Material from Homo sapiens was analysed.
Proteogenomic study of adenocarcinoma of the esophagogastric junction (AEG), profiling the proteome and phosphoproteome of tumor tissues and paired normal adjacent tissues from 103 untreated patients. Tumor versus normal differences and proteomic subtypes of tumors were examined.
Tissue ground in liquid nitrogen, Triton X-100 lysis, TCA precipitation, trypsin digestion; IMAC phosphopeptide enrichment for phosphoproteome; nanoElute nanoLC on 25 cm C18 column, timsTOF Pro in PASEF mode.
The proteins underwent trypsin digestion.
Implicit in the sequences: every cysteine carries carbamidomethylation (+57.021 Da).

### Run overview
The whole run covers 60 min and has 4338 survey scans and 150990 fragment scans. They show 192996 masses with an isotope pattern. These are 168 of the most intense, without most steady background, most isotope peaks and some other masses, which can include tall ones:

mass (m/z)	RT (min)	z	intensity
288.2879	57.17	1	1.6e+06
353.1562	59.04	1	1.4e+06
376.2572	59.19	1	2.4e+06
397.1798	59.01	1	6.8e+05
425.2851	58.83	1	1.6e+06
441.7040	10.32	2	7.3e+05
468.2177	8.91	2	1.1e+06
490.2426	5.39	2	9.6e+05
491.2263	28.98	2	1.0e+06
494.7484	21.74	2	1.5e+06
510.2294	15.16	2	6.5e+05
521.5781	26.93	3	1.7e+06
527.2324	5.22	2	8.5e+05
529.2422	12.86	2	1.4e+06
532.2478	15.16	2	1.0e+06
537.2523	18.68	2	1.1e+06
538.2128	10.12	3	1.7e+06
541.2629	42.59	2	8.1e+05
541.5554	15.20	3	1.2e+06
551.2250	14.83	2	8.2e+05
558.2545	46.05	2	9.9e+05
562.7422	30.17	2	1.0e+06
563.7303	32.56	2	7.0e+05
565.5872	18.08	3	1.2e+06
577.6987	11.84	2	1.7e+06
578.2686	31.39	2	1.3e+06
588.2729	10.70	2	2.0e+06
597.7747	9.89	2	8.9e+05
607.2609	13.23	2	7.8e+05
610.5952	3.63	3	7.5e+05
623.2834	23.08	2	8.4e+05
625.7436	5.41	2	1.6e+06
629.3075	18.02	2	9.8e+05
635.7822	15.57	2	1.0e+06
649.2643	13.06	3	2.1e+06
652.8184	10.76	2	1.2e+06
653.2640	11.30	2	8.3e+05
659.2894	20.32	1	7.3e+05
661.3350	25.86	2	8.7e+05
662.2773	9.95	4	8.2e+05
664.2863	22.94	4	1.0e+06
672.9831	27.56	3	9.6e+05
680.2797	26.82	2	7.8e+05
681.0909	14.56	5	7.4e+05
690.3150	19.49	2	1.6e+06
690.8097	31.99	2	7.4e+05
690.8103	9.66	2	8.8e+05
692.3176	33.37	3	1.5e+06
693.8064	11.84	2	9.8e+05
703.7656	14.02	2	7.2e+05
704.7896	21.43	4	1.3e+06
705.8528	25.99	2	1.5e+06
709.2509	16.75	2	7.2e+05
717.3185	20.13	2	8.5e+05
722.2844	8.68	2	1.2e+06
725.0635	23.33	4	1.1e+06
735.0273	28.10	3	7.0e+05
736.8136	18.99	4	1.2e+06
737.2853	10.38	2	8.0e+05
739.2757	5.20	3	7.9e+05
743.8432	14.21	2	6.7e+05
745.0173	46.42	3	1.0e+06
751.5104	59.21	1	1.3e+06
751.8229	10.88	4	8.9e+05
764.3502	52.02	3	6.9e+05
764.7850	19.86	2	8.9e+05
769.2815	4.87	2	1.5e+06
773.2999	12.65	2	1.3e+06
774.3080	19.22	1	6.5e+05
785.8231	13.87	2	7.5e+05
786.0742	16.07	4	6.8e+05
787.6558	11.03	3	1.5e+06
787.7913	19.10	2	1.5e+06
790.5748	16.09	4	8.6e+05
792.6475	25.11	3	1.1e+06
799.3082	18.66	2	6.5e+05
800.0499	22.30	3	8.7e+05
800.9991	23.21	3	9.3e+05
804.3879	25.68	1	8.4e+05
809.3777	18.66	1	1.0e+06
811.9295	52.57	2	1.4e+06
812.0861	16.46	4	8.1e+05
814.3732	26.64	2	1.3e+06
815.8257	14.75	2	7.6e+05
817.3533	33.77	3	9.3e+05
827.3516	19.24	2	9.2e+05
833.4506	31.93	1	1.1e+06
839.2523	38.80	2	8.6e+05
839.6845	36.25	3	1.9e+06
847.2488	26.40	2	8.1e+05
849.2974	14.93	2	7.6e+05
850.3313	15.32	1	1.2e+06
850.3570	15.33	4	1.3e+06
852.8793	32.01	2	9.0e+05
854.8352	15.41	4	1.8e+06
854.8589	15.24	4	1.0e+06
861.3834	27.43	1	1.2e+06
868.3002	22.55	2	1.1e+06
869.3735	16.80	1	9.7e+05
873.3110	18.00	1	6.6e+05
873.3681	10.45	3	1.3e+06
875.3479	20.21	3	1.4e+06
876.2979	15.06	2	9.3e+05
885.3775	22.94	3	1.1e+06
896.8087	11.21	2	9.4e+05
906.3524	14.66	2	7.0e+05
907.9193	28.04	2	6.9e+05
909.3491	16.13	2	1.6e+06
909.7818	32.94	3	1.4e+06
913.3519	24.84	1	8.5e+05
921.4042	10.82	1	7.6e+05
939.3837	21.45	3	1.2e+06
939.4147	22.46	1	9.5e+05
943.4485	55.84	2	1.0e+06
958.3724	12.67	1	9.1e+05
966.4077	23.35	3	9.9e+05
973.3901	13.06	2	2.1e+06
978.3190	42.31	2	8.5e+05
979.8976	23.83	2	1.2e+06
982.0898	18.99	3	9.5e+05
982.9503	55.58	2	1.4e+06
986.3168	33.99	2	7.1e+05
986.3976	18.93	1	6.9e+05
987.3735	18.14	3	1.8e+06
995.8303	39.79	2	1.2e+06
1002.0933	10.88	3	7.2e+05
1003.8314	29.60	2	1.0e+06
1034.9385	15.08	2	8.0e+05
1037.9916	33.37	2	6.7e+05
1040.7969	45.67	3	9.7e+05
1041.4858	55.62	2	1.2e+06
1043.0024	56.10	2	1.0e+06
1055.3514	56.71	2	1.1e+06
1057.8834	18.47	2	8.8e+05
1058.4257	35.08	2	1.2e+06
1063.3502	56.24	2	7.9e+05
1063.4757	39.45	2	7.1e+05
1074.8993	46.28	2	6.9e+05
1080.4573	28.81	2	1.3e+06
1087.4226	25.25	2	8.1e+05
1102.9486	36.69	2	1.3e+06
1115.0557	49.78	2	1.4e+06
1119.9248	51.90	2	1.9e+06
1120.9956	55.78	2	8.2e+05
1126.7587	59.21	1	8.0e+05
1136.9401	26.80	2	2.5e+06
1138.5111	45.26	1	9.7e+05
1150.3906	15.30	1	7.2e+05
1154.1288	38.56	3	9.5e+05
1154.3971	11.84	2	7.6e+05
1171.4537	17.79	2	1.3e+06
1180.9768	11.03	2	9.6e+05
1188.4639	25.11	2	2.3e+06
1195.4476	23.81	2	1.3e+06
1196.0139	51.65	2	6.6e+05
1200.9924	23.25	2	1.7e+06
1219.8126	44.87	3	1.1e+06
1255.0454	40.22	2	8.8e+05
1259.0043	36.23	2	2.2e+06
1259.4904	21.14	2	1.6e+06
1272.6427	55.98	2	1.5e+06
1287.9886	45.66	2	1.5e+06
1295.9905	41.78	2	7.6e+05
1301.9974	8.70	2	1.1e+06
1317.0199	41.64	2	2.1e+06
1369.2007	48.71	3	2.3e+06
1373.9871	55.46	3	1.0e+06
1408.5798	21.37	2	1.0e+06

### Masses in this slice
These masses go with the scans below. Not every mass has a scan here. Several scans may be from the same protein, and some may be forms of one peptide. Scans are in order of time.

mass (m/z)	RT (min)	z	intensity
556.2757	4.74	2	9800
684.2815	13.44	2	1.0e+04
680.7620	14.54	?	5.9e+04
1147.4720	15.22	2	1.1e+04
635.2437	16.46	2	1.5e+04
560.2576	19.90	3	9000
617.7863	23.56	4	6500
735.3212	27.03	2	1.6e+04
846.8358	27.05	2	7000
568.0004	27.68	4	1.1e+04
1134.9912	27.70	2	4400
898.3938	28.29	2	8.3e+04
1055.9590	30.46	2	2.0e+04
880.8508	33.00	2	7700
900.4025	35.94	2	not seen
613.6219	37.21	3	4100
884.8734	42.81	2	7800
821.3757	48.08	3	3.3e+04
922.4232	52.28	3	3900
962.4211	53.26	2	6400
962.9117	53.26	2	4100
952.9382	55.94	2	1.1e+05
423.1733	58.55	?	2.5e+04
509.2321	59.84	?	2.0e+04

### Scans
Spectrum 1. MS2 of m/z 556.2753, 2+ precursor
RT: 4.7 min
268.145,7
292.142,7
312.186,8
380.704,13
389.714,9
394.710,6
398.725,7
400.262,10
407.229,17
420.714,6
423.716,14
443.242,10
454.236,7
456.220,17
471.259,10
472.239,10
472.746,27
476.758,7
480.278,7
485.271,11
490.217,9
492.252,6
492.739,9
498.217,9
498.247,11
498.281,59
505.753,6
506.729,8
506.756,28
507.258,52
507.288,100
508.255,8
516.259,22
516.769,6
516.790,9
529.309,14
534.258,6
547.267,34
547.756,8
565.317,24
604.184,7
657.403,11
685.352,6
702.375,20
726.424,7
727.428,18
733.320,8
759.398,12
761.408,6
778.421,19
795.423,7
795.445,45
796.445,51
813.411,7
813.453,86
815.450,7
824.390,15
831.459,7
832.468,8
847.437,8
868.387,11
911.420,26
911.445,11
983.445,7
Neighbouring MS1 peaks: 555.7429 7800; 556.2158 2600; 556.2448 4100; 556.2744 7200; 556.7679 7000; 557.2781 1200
Annotation: 400.262 [y3 +RPK]; 529.309 [y4 +E]; 657.403 [y5 +K]; 824.390 [y6 +S[+79.9663]]; 911.445 [y7 +S]; 456.220 [y7++]; 505.753 [y8++ +V]; 868.387 [b7]; 726.424 [y6-H3PO4]; 813.453 [y7-H3PO4]; 407.229 [y7-H3PO4++]; 485.271 [b5-H3PO4]; 507.288 [prec-H3PO4++]; 547.267 [prec-H2O++]; 547.756 [prec-NH3++]
Leading candidate: TVSS[+79.9663]KERPK
How sure: 0.90
Other candidates: TVS[+79.9663]SKERPK, 0.05
Too few site-determining ions to place the modification firmly.
From: Regulator of nonsense transcripts 2 (UPF2, Q9HAU5)

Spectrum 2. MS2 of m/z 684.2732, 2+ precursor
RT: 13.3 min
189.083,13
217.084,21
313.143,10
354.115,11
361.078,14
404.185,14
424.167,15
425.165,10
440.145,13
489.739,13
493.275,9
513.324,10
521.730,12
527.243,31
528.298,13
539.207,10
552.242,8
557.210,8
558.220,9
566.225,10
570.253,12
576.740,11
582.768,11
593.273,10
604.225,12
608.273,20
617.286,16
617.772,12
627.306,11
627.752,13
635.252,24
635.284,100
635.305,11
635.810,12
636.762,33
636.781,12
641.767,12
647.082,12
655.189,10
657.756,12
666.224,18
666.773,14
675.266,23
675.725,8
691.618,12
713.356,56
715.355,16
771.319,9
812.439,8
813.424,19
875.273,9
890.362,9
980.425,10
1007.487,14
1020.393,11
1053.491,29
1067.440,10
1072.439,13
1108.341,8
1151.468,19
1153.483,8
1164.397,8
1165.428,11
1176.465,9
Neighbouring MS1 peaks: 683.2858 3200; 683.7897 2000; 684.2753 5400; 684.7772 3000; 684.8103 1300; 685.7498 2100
Annotation: 713.356 [y7]; 812.439 [y8 +V]; 1151.468 [y11 +GDS[+79.9663]]; 217.084 [b2 +SE]; 655.189 [b6]; 539.207 [y10-NH3++]; 1053.491 [y11-H3PO4]; 527.243 [y11-H3PO4++]; 557.210 [b6-H3PO4]; 635.284 [prec-H3PO4++]; 675.266 [prec-H2O++]
Leading candidate: SEGDS[+79.9663]VGESVHGK
How sure: 0.35
From: Protein RER1 (RER1, O15258), if the peptide is right

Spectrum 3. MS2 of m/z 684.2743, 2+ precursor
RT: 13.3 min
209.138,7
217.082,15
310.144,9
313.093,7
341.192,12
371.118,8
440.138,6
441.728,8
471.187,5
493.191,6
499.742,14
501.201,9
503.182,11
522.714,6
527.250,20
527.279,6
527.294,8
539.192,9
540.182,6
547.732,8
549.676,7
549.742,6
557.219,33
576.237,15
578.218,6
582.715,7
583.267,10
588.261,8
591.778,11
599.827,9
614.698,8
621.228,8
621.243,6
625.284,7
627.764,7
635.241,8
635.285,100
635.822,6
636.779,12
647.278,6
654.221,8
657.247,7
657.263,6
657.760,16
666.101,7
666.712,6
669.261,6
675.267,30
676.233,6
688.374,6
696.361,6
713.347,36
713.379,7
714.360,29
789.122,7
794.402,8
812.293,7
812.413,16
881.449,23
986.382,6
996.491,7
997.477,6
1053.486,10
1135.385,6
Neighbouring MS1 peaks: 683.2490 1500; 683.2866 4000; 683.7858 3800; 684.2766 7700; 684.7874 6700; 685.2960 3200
Annotation: 341.192 [y3 +HGK]; 527.294 [y5 +SV]; 713.347 [y7 +GE]; 812.413 [y8 +V]; 547.732 [y10++ +DS[+79.9663]]; 576.237 [y11++ +G]; 217.082 [b2 +SE]; 582.715 [b11++]; 794.402 [y8-H2O]; 881.449 [y9-H3PO4]; 996.491 [y10-H3PO4]; 1053.486 [y11-H3PO4]; 527.250 [y11-H3PO4++]; 591.778 [y12-H3PO4++]; 371.118 [b4-H2O]; 557.219 [b6-H3PO4]; 635.285 [prec-H3PO4++]; 675.267 [prec-H2O++]
Leading candidate: SEGDS[+79.9663]VGESVHGK
How sure: 0.99
From: Protein RER1 (RER1, O15258)

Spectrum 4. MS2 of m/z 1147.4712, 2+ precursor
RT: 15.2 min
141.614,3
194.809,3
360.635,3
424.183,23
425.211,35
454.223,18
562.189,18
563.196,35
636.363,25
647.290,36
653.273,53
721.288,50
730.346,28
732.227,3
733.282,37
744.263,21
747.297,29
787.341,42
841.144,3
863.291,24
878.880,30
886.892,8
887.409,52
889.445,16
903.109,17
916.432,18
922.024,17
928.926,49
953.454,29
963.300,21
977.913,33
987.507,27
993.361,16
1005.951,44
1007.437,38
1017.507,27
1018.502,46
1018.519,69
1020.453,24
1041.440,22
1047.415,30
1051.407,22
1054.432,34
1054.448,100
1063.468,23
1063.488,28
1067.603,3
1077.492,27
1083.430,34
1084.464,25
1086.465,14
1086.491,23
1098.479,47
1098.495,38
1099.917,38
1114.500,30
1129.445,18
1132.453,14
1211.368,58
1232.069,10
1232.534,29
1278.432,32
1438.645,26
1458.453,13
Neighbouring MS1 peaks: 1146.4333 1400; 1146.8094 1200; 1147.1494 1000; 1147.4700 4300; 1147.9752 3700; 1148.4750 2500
Annotation: -
Leading candidate: no peptide assigned

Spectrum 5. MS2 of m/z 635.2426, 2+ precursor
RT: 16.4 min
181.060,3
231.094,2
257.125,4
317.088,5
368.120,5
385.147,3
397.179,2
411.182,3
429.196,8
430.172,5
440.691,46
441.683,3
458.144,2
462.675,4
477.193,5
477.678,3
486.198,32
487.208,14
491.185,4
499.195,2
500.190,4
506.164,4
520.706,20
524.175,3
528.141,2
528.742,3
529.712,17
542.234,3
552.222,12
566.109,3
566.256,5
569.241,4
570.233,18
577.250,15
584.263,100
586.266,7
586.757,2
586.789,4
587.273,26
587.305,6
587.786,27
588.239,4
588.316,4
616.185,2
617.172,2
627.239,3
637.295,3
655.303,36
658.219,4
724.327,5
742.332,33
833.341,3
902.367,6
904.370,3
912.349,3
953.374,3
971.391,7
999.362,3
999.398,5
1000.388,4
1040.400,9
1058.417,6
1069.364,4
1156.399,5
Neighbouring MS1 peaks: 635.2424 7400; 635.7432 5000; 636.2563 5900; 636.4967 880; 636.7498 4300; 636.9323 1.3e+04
Annotation: 655.303 [y5]; 742.332 [y6 +S]; 902.367 [y7 +C]; 1069.364 [y8 +S[+79.9663]]; 368.120 [b3 +SLS[+79.9663]]; 637.295 [y5-H2O]; 724.327 [y6-H2O]; 971.391 [y8-H3PO4]; 486.198 [y8-H3PO4++]; 430.172 [b4-H3PO4]
Leading candidate: SLS[+79.9663]CSLEVS[+79.9663]K
How sure: 0.70
Other candidates: LSS[+79.9663]CSLEVS[+79.9663]K, 0.15
The peaks leave doubt about the order of one residue pair.
From: E3 ubiquitin-protein ligase RNF135 (RNF135, Q8IUD6), if the peptide is right

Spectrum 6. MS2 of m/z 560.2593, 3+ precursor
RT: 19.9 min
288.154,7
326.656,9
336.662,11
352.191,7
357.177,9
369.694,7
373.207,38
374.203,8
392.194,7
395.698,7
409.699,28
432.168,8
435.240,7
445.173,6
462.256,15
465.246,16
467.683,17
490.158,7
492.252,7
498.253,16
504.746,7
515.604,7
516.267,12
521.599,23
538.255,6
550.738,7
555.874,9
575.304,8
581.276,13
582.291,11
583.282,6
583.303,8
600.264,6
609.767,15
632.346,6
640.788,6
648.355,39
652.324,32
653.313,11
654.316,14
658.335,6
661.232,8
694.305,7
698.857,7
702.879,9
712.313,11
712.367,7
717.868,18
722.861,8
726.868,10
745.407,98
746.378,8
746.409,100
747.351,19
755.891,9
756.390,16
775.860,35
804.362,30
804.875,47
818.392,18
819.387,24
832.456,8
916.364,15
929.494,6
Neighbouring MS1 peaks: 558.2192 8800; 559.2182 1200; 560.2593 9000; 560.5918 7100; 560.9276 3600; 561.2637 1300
Annotation: 462.256 [y4]; 648.355 [y6 +SV]; 745.407 [y7 +P]; 373.207 [y7++]; 929.494 [y9 +PS]; 465.246 [y9++]; 640.788 [y12++ +PSS[+79.9663]]; 747.351 [y14++ +GR]; 775.860 [y15++ +G]; 804.362 [y16++ +G]; 583.303 [b7]; 467.683 [b10++ +S[+79.9663]PS]; 726.868 [y15-H3PO4++]; 652.324 [b8-H3PO4]; 326.656 [b8-H3PO4++]; 916.364 [b10-H2O]; 550.738 [b12-H2O++]; 600.264 [b13-H2O++]
Leading candidate: AGGGRPSS[+79.9663]PSPSVVSEK
How sure: 0.85
Other candidates: AGGGRPS[+79.9663]SPSPSVVSEK, 0.10
Too few site-determining ions to place the modification firmly.
From: Calcium-dependent secretion activator 1 (CADPS, Q9ULU8)

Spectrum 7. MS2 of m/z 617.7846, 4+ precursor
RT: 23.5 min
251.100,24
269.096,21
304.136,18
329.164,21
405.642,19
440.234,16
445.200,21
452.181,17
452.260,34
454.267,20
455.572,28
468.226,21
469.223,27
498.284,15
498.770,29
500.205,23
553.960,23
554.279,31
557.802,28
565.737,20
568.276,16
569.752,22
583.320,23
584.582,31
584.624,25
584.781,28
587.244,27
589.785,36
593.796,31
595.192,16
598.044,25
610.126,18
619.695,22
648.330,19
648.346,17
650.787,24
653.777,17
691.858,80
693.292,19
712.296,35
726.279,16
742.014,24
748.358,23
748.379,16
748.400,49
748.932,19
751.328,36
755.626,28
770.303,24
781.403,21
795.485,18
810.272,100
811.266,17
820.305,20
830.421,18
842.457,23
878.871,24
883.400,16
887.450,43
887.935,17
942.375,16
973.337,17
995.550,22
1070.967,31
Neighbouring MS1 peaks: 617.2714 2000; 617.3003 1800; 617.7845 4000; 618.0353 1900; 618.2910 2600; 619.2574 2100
Annotation: 452.260 [y4]; 995.550 [y9]; 498.284 [y9++]; 648.346 [y11++ +YH]; 691.858 [y12++ +S]; 748.400 [y13++ +L]; 887.450 [y15++ +DY]; 810.272 [b6]; 405.642 [b6++]; 973.337 [b7 +Y]; 557.802 [y10-H2O++]; 468.226 [b4-H3PO4]; 712.296 [b6-H3PO4]
Leading candidate: RNS[+79.9663]QEDYLSYHSNTLKPHAK
How sure: 0.90
From: Ras association domain-containing protein 6 (RASSF6, Q6ZTQ3)

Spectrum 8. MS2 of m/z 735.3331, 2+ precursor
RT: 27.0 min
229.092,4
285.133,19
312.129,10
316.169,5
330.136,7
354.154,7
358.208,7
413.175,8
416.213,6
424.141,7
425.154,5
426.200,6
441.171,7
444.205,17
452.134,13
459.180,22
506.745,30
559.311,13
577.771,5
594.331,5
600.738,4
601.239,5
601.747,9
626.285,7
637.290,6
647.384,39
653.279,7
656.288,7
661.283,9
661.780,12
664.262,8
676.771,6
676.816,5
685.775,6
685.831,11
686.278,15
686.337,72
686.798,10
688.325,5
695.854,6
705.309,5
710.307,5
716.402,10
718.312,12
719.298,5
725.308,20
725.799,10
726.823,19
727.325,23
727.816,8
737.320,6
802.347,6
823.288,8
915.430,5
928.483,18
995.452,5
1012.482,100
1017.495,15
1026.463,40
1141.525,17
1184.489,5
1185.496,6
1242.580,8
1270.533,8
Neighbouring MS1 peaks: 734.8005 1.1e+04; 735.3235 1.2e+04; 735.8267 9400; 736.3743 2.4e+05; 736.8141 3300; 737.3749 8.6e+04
Annotation: 647.384 [y5]; 1026.463 [y8 +PDS[+79.9663]]; 1270.533 [y10 +DE]; 444.205 [b4]; 656.288 [b6 +PD]; 823.288 [b7 +S[+79.9663]]; 716.402 [y6-H3PO4]; 928.483 [y8-H3PO4]; 426.200 [b4-H2O]; 725.308 [b7-H3PO4]; 416.213 [a4]; 686.337 [prec-H3PO4++]; 726.823 [prec-NH3++]; 727.325 [prec-NH3++ isotope]
Leading candidate: AKDEPDS[+79.9663]PVLYR
How sure: 0.70
From: Ras association domain-containing protein 6 (RASSF6, Q6ZTQ3), if the peptide is right

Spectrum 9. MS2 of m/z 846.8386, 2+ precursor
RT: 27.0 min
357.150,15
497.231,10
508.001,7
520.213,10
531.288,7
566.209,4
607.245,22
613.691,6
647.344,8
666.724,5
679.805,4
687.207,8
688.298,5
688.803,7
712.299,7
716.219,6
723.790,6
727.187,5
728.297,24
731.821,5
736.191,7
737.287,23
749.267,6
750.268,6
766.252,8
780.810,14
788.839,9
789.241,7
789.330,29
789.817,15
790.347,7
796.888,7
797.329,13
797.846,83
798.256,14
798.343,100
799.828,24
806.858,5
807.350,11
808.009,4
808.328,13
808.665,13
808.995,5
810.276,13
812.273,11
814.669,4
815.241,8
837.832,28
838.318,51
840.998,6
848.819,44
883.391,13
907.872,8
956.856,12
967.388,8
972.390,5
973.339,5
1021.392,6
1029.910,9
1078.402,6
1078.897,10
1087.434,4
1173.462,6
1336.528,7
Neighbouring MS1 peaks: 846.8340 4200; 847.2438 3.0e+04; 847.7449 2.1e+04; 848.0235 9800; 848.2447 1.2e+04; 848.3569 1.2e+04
Annotation: 357.150 [y3 +HSN]; 520.213 [y4 +Y]; 607.245 [y5 +S]; 883.391 [y7 +YL]; 566.209 [b4]; 810.276 [b6 +ED]; 973.339 [b7 +Y]; 1173.462 [b9 +LS]; 1336.528 [b10 +Y]; 737.287 [b11++ +H]; 780.810 [b12++ +S]; 712.299 [b6-H3PO4]; 688.298 [b11-H3PO4++]; 728.297 [b11-H2O++]; 731.821 [b12-H3PO4++]; 797.846 [prec-H3PO4++]; 837.832 [prec-H2O++]; 838.318 [prec-NH3++]; 688.803 [b11-H3PO4++ isotope]; 798.343 [prec-H3PO4++ isotope]
Leading candidate: RNS[+79.9663]QEDYLSYHSN
How sure: 0.99
From: Ras association domain-containing protein 6 (RASSF6, Q6ZTQ3)

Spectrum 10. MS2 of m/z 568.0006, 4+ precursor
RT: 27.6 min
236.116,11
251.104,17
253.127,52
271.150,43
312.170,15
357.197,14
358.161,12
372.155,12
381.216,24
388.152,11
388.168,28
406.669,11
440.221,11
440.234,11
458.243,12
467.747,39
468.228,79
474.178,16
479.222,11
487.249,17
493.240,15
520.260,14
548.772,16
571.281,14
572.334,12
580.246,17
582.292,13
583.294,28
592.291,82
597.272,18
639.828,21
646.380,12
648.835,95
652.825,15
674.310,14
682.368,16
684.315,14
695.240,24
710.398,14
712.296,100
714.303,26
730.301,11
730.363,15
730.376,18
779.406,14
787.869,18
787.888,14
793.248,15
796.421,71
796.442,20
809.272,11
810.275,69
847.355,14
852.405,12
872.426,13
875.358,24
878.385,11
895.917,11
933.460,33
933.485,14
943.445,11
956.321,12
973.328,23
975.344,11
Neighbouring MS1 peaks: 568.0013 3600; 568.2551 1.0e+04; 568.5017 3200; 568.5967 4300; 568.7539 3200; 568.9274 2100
Compared with scan 7, this peptide measures about 199.14 Da lighter. Shared peaks include scan 7's b6 and b7. Moved by the same mass, divided by the ion's charge: scan 7's y4 to 253.127 (y2 here), y9 to 796.421 (y7 here), y11++ to 548.772 (y9++ here), y12++ to 592.291 (y10++ here), y13++ to 648.835 (y11++ here).
Annotation: 253.127 [y2 +PH]; 381.216 [y3 +K]; 796.421 [y7]; 933.485 [y8 +H]; 548.772 [y9++ +Y]; 592.291 [y10++ +S]; 648.835 [y11++ +L]; 730.376 [y12++ +Y]; 487.249 [y12+++]; 787.888 [y13++ +D]; 852.405 [y14++ +E]; 271.150 [b2 +RN]; 695.240 [b5 +S[+79.9663]QE]; 810.275 [b6 +D]; 973.328 [b7 +Y]; 779.406 [y7-NH3]; 458.243 [y8-H2O++]; 583.294 [y10-H2O++]; 639.828 [y11-H2O++]; 468.228 [b4-H3PO4]; 597.272 [b5-H3PO4]; 712.296 [b6-H3PO4]; 793.248 [b6-NH3]; 875.358 [b7-H3PO4]; 956.321 [b7-NH3]; 895.917 [b15-H3PO4++]
Leading candidate: RNS[+79.9663]QEDYLSYHSNTLKPH
How sure: 0.99
From: Ras association domain-containing protein 6 (RASSF6, Q6ZTQ3)

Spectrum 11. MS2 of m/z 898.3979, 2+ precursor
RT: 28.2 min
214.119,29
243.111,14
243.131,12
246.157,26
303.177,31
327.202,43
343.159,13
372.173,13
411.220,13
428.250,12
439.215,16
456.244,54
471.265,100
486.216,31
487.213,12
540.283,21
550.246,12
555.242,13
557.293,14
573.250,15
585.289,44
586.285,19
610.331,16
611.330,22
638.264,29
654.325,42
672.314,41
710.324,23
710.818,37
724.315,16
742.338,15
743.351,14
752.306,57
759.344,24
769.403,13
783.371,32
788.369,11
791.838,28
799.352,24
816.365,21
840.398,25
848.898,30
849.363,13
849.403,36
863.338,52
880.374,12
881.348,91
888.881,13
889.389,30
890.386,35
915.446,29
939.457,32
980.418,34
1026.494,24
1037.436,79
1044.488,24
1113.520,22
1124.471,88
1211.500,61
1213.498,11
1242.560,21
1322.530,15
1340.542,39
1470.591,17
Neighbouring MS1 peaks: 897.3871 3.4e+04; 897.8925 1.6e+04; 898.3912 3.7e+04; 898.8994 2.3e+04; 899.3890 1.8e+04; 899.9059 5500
Annotation: 246.157 [y2 +AR]; 303.177 [y3 +G]; 471.265 [y5 +PA]; 638.264 [y6 +S[+79.9663]]; 752.306 [y7 +N]; 881.348 [y8 +E]; 980.418 [y9 +V]; 1037.436 [y10 +G]; 1124.471 [y11 +S]; 1211.500 [y12 +S]; 1340.542 [y13 +E]; 791.838 [y15++ +LE]; 214.119 [b2 +VN]; 327.202 [b3 +L]; 456.244 [b4 +E]; 585.289 [b5 +E]; 672.314 [b6 +S]; 759.344 [b7 +S]; 816.365 [b8 +G]; 915.446 [b9 +V]; 1044.488 [b10 +E]; 540.283 [y6-H3PO4]; 654.325 [y7-H3PO4]; 783.371 [y8-H3PO4]; 863.338 [y8-H2O]; 939.457 [y10-H3PO4]; 1113.520 [y12-H3PO4]; 1242.560 [y13-H3PO4]; 1322.530 [y13-H2O]; 439.215 [b4-NH3]; 799.352 [b8-NH3]; 428.250 [a4]; 557.293 [a5]; 849.403 [prec-H3PO4++]; 889.389 [prec-H2O++]; 343.159 [VEN internal]; 372.173 [LEE internal]; 486.216 [NLEE internal]
Leading candidate: VNLEESSGVENS[+79.9663]PAGAR
How sure: 0.99
From: Sec1 family domain-containing protein 1 (SCFD1, Q8WVM8)

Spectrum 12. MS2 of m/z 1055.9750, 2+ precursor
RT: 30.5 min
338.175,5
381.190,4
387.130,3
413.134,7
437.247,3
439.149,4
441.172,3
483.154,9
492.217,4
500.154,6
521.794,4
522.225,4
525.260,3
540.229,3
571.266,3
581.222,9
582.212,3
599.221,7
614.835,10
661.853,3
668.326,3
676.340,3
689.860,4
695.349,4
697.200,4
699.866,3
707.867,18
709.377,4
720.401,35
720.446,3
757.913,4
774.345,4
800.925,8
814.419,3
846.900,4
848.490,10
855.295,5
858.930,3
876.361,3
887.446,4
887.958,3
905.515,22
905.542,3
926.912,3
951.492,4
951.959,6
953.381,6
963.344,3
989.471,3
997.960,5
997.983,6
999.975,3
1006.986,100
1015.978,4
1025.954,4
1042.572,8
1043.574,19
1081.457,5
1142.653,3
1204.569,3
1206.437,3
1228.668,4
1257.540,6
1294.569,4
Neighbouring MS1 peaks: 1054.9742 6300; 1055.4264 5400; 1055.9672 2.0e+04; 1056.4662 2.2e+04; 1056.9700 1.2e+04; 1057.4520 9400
Annotation: 338.175 [y2 +YR]; 437.247 [y3 +V]; 720.401 [y6 +PSV]; 848.490 [y7 +K]; 905.515 [y8 +G]; 1042.572 [y9 +H]; 521.794 [y9++]; 1228.668 [y11 +SV]; 614.835 [y11++]; 707.867 [y13++ +GE]; 800.925 [y15++ +SV]; 697.200 [b6]; 1206.437 [b11]; 413.134 [b4-H3PO4]; 500.154 [b5-H3PO4]; 599.221 [b6-H3PO4]; 1006.986 [prec-H3PO4++]
Leading candidate: [+42.0106]-S[+79.9663]EGDSVGESVHGKPSVVYR
How sure: 0.90
Other candidates: [+42.0106]-SEGDS[+79.9663]VGESVHGKPSVVYR, 0.10
Too few site-determining ions to place the modification firmly.
From: Protein RER1 (RER1, O15258)

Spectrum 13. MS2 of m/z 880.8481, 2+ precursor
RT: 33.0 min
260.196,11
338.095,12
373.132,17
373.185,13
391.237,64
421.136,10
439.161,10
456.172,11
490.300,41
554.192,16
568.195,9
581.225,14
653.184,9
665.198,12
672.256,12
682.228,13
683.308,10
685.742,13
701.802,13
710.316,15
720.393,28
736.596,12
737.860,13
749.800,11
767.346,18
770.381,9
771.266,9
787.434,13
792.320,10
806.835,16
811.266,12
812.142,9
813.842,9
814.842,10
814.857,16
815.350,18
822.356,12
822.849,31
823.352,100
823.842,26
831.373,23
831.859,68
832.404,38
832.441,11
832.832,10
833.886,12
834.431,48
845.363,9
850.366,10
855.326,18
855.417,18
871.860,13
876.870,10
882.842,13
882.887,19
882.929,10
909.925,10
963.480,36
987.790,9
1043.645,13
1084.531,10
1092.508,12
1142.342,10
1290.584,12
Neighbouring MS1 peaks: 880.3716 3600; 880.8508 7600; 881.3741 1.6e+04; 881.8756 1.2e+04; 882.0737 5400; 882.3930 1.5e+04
Annotation: 260.196 [y2 +IK]; 391.237 [y3 +M]; 490.300 [y4 +V]; 720.393 [y6 +TE]; 834.431 [y7 +N]; 963.480 [y8 +E]; 1092.508 [y9 +E]; 373.132 [b3 +ENE]; 1142.342 [b9]; 1290.584 [y11-H3PO4]; 710.316 [y12-H3PO4++]; 767.346 [y13-H3PO4++]; 456.172 [b4-H3PO4]; 831.859 [prec-H3PO4++]; 871.860 [prec-H2O++]
Leading candidate: ENET[+79.9663]DEENTEVMIK
How sure: 0.99
From: Regulator of nonsense transcripts 2 (UPF2, Q9HAU5)

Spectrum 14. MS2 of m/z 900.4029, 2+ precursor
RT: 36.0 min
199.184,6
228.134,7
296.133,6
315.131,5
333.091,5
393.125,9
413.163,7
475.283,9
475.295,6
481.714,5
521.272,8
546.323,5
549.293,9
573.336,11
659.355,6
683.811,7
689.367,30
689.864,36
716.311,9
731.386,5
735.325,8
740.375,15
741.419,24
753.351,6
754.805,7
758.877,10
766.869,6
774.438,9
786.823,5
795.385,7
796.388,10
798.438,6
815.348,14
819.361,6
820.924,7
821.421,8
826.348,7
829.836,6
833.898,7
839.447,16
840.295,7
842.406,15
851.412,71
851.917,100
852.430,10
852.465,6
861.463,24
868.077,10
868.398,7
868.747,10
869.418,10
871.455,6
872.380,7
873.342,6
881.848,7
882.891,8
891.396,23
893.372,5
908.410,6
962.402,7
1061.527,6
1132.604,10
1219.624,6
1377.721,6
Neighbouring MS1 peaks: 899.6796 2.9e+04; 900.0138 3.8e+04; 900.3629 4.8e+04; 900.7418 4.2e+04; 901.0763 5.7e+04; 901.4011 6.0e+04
Annotation: 475.283 [y4]; 546.323 [y5 +A]; 774.438 [y7 +DL]; 861.463 [y8 +S]; 840.295 [b9]; 758.877 [y16-H3PO4++]; 851.412 [prec-H3PO4++]; 891.396 [prec-H2O++]; 851.917 [prec-H3PO4++ isotope]
Leading candidate: GQGTAS[+79.9663]SGNVSDLAQTVK
How sure: 0.35
Other candidates: GQGTASS[+79.9663]GNVSDLAQTVK, 0.30; GQGT[+79.9663]ASSGNVSDLAQTVK, 0.20
Too few site-determining ions to place the modification firmly.
From: Adenylate cyclase type 9 (ADCY9, O60503)

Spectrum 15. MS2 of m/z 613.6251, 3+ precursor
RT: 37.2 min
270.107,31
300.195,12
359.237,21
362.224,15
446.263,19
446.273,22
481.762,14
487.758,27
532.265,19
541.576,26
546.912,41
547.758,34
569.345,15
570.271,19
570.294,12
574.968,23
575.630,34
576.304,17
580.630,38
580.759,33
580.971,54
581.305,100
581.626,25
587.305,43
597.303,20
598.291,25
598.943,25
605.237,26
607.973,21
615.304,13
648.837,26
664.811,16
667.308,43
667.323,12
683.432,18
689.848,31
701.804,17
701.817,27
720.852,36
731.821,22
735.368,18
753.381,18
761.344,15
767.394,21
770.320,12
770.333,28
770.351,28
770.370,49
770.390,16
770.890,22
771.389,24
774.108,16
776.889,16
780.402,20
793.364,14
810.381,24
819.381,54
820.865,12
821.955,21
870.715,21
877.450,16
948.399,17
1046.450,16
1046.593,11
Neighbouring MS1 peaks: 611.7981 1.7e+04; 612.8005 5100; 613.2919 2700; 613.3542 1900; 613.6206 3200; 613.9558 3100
Annotation: 570.271 [y4]; 667.308 [y5 +P]; 780.402 [y6 +L]; 877.450 [y7 +P]; 487.758 [y8++ +P]; 770.370 [y12++]; 767.394 [b7-H3PO4]; 580.971 [prec-H3PO4+++]; 581.305 [prec-H3PO4+++ isotope]
Leading candidate: GLEERLS[+79.9663]PPLPHEER
How sure: 0.85
From: Centrosomal protein of 164 kDa (CEP164, Q9UPV0)

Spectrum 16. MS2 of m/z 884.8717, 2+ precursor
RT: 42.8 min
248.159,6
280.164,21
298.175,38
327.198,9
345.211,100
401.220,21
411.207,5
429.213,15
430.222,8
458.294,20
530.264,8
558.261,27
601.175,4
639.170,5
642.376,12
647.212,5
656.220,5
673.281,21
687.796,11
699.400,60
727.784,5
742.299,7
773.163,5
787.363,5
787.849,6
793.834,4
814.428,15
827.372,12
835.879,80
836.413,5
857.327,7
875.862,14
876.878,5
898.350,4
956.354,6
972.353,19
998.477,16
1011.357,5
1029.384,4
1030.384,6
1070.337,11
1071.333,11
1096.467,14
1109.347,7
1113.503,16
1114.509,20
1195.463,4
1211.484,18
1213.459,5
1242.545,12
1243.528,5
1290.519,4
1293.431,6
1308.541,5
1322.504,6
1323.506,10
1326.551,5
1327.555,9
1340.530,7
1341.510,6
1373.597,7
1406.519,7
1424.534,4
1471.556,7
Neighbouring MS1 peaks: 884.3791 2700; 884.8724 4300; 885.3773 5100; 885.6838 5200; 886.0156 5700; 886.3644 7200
Annotation: 248.159 [y2 +TK]; 345.211 [y3 +P]; 458.294 [y4 +L]; 642.376 [y6 +PS]; 699.400 [y7 +G]; 814.428 [y8 +D]; 1096.467 [y10 +S[+79.9663]D]; 1211.484 [y11 +D]; 1340.530 [y12 +E]; 1471.556 [y13 +M]; 298.175 [b3 +PSL]; 429.213 [b4 +M]; 558.261 [b5 +E]; 673.281 [b6 +D]; 1070.337 [b9 +S[+79.9663]DD]; 1424.534 [b13]; 327.198 [y3-H2O]; 998.477 [y10-H3PO4]; 1113.503 [y11-H3PO4]; 1242.545 [y12-H3PO4]; 1322.504 [y12-H2O]; 1323.506 [y12-NH3]; 1373.597 [y13-H3PO4]; 727.784 [y13-NH3++]; 787.363 [y15-H3PO4++]; 280.164 [b3-H2O]; 411.207 [b4-H2O]; 742.299 [b7-H3PO4]; 857.327 [b8-H3PO4]; 972.353 [b9-H3PO4]; 1029.384 [b10-H3PO4]; 1109.347 [b10-H2O]; 1213.459 [b12-H3PO4]; 1293.431 [b12-H2O]; 1326.551 [b13-H3PO4]; 1406.519 [b13-H2O]; 401.220 [a4]; 530.264 [a5]; 835.879 [prec-H3PO4++]; 875.862 [prec-H2O++]; 1030.384 [b10-H3PO4 isotope]; 1071.333 [b9 isotope]; 1114.509 [y11-H3PO4 isotope]
Leading candidate: PSLMEDS[+79.9663]DDGPSLPTK
How sure: 0.99
From: Protein RER1 (RER1, O15258)

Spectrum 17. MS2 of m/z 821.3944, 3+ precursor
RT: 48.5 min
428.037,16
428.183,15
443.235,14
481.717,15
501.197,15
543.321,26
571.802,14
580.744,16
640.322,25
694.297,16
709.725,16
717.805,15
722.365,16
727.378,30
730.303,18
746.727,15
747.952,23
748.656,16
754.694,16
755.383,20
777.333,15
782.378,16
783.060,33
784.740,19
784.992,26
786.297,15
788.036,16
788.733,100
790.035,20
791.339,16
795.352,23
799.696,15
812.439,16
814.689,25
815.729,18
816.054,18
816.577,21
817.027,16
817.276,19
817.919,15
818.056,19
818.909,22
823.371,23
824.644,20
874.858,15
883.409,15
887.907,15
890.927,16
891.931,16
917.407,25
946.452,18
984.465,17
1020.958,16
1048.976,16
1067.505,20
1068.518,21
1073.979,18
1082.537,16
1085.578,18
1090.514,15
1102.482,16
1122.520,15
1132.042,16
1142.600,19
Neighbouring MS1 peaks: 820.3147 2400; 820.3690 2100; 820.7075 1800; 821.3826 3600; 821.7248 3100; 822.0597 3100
Annotation: 1085.578 [y10]; 1142.600 [y11 +G]; 571.802 [y11++]; 946.452 [y17++]; 1067.505 [y19++ +NQ]; 754.694 [y20+++ +Q]; 727.378 [b6]; 795.352 [b14++]; 1082.537 [y20-H3PO4++]; 1122.520 [y20-H2O++]; 640.322 [b12-H3PO4++]; 788.733 [prec-H3PO4+++]; 815.729 [prec-NH3+++]
Leading candidate: SLQNQRPLS[+79.9663]ESGPDNELSILGK
How sure: 0.65
Other candidates: SLQNQRPLSES[+79.9663]GPDNELSILGK, 0.20
Too few site-determining ions to place the modification firmly.
From: E3 ubiquitin-protein ligase RNF135 (RNF135, Q8IUD6)

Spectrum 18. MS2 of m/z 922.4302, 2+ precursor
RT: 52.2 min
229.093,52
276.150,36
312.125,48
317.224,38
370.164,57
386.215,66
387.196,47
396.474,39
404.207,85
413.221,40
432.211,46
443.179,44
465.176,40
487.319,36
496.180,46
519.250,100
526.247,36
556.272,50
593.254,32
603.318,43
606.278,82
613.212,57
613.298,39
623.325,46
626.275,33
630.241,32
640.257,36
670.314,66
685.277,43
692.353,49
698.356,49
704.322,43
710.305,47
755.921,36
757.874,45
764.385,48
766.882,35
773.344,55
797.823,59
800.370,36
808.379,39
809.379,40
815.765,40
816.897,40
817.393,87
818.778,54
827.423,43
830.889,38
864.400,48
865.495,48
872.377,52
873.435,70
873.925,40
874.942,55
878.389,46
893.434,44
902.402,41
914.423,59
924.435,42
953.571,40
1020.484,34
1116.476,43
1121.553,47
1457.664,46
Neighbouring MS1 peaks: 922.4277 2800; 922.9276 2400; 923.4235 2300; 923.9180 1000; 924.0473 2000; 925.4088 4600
Annotation: 276.150 [y2 +EK]; 404.207 [y3 +Q]; 816.897 [y14-H3PO4++]; 827.423 [b8-H3PO4]; 873.435 [prec-H3PO4++]
Leading candidate: LTNSQTS[+79.9663]LCEILQEK
How sure: 0.35
Other candidates: LTNS[+79.9663]QTSLCEILQEK, 0.35; LTNSQT[+79.9663]SLCEILQEK, 0.10; LT[+79.9663]NSQTSLCEILQEK, 0.05
Too few site-determining ions to place the modification firmly.
From: Adenylate cyclase type 9 (ADCY9, O60503)

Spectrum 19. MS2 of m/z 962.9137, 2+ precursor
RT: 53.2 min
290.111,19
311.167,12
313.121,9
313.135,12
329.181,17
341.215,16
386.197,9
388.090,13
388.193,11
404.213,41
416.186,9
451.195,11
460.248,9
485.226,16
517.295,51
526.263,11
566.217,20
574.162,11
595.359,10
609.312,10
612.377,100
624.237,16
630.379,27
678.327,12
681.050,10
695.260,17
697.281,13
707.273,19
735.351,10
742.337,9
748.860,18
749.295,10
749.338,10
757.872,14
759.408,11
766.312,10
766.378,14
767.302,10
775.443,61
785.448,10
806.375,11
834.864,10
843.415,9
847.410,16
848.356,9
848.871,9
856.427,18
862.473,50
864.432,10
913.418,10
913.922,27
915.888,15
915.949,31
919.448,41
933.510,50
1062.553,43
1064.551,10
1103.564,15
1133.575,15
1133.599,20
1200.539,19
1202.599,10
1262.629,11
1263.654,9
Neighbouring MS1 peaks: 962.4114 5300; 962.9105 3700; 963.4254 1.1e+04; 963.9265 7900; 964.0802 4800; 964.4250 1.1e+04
Annotation: 404.213 [y3 +QEK]; 517.295 [y4 +L]; 630.379 [y5 +I]; 919.448 [y7 +CE]; 329.181 [b3 +LTN]; 624.237 [b5 +S[+79.9663]Q]; 1202.599 [y10-H3PO4]; 749.338 [y12-H3PO4++]; 311.167 [b3-H2O]; 526.263 [b5-H3PO4]; 707.273 [b6-H2O]; 913.418 [prec-H3PO4++]; 913.922 [prec-H3PO4++ isotope]
Leading candidate: LTNS[+79.9663]QTS[+79.9663]LCEILQEK selected as M+1
How sure: 0.50
Other candidates: LTNS[+79.9663]QT[+79.9663]SLCEILQEK selected as M+1, 0.35
Too few site-determining ions to place the modification firmly.
From: Adenylate cyclase type 9 (ADCY9, O60503)

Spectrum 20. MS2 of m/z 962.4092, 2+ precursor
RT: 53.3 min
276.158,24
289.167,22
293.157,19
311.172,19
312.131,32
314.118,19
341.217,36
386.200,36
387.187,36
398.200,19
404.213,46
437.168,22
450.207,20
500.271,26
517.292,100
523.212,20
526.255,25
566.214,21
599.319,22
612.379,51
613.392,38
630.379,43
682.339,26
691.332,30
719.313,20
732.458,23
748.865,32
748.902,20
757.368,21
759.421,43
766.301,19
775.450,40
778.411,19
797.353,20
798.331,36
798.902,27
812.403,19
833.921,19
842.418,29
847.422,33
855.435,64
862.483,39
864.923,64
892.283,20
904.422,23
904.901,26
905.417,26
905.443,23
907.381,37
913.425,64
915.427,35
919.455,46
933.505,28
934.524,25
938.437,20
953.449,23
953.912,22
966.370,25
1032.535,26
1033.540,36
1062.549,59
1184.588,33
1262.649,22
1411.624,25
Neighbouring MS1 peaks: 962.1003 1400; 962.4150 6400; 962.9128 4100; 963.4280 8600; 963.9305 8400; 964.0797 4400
Annotation: 276.158 [y2 +EK]; 404.213 [y3 +Q]; 517.292 [y4 +L]; 630.379 [y5 +I]; 759.421 [y6 +E]; 919.455 [y7 +C]; 1032.535 [y8 +L]; 798.331 [y12++]; 892.283 [b7]; 386.200 [y3-H2O]; 387.187 [y3-NH3]; 500.271 [y4-NH3]; 612.379 [y5-H2O]; 1411.624 [y11-NH3]; 311.172 [b3-H2O]; 398.200 [b4-H3PO4]; 526.255 [b5-H3PO4]; 907.381 [b8-H3PO4]; 913.425 [prec-H3PO4++]; 953.912 [prec-NH3++]
Leading candidate: LTNS[+79.9663]QTS[+79.9663]LCEILQEK
How sure: 0.55
Other candidates: LTNS[+79.9663]QT[+79.9663]SLCEILQEK, 0.15; LT[+79.9663]NSQTS[+79.9663]LCEILQEK, 0.15; LT[+79.9663]NSQT[+79.9663]SLCEILQEK, 0.10
Too few site-determining ions to place the modification firmly.
From: Adenylate cyclase type 9 (ADCY9, O60503)

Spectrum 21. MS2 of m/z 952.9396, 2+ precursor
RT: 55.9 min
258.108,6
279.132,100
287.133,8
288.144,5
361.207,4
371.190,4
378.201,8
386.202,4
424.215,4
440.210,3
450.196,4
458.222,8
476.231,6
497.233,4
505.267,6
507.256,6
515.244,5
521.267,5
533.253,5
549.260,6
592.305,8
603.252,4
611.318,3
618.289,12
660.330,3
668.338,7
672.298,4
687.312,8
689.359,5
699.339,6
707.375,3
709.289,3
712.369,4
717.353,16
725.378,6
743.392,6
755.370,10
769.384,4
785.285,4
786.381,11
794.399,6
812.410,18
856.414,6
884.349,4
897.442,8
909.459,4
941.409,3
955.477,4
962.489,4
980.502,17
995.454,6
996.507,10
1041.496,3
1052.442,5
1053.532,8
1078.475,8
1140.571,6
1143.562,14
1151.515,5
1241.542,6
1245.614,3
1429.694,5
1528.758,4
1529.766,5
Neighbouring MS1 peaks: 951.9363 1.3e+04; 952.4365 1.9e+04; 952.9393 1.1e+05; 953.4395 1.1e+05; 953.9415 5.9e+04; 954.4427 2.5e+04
Annotation: 279.132 [y2 +PY]; 378.201 [y3 +V]; 476.231 [b5]; 533.253 [b6 +G]; 743.392 [b8 +PL]; 1078.475 [b11 +S[+79.9663]PA]; 1241.542 [b12 +Y]; 258.108 [b3-H2O]; 371.190 [b4-H2O]; 458.222 [b5-H2O]; 515.244 [b6-H2O]; 725.378 [b8-H2O]; 812.410 [b9-H3PO4]; 909.459 [b10-H3PO4]; 980.502 [b11-H3PO4]; 1143.562 [b12-H3PO4]; 1429.694 [b15-H3PO4]; 1528.758 [b16-H3PO4]; 287.133 [TGQ internal]; 386.202 [TGQV internal]; 450.196 [YTGQ internal]; 618.289 [PAYTGQ internal]; 709.289 [PLS[+79.9663]PAY internal]; 1529.766 [b16-H3PO4 isotope]
Leading candidate: TSSISGPLS[+79.9663]PAYTGQVPY
How sure: 0.99
From: Isoform 2 of Spectrin beta chain, non-erythrocytic 1 (SPTBN1, Q01082-3)

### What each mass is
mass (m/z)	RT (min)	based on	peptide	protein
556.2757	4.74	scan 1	TVSS[+79.9663]KERPK (site uncertain)	UPF2
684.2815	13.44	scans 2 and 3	SEGDS[+79.9663]VGESVHGK	RER1
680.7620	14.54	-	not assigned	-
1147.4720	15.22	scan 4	not assigned	-
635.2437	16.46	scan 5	SLS[+79.9663]CSLEVS[+79.9663]K (uncertain)	RNF135, if the peptide is right
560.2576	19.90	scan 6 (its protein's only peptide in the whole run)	AGGGRPSS[+79.9663]PSPSVVSEK (site uncertain)	CADPS (rests on one peptide)
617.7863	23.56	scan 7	RNS[+79.9663]QEDYLSYHSNTLKPHAK	RASSF6
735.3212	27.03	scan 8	AKDEPDS[+79.9663]PVLYR (uncertain)	RASSF6, if the peptide is right
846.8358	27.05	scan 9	RNS[+79.9663]QEDYLSYHSN	RASSF6
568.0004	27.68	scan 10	RNS[+79.9663]QEDYLSYHSNTLKPH	RASSF6
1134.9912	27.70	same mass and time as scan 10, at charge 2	RNS[+79.9663]QEDYLSYHSNTLKPH	RASSF6
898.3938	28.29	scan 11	VNLEESSGVENS[+79.9663]PAGAR	SCFD1
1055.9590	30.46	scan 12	[+42.0106]-S[+79.9663]EGDSVGESVHGKPSVVYR (site uncertain)	RER1
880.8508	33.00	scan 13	ENET[+79.9663]DEENTEVMIK	UPF2
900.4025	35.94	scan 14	GQGTAS[+79.9663]SGNVSDLAQTVK (site uncertain)	ADCY9
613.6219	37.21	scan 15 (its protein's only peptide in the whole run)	GLEERLS[+79.9663]PPLPHEER	CEP164 (rests on one peptide)
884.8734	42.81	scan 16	PSLMEDS[+79.9663]DDGPSLPTK	RER1
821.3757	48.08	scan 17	SLQNQRPLS[+79.9663]ESGPDNELSILGK (site uncertain)	RNF135
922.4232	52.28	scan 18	LTNSQTS[+79.9663]LCEILQEK (site uncertain)	ADCY9
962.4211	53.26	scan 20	LTNS[+79.9663]QTS[+79.9663]LCEILQEK (site uncertain)	ADCY9
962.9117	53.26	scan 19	LTNS[+79.9663]QTS[+79.9663]LCEILQEK selected as M+1 (site uncertain)	ADCY9
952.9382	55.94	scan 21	TSSISGPLS[+79.9663]PAYTGQVPY	SPTBN1
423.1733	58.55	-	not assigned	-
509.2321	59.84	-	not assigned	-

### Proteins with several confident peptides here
- Scans 1 and 13: 2 peptides of Regulator of nonsense transcripts 2 (UPF2, Q9HAU5). These scans cover residues 30-38 and 1085-1098 of its 1272 residues.
- Scans 3, 12 and 16: 3 peptides of Protein RER1 (RER1, O15258). These scans cover residues 2-20 and 89-104 of its 196 residues. Scan 2 may belong here too.
- Scans 7, 9 and 10: 3 peptides of Ras association domain-containing protein 6 (RASSF6, Q6ZTQ3). These scans cover residues 155-174 of its 369 residues. Scan 8 may belong here too.
- Scans 14, 18, 19 and 20: 2 peptides of Adenylate cyclase type 9 (ADCY9, O60503). These scans cover residues 605-622 and 685-699 of its 1353 residues.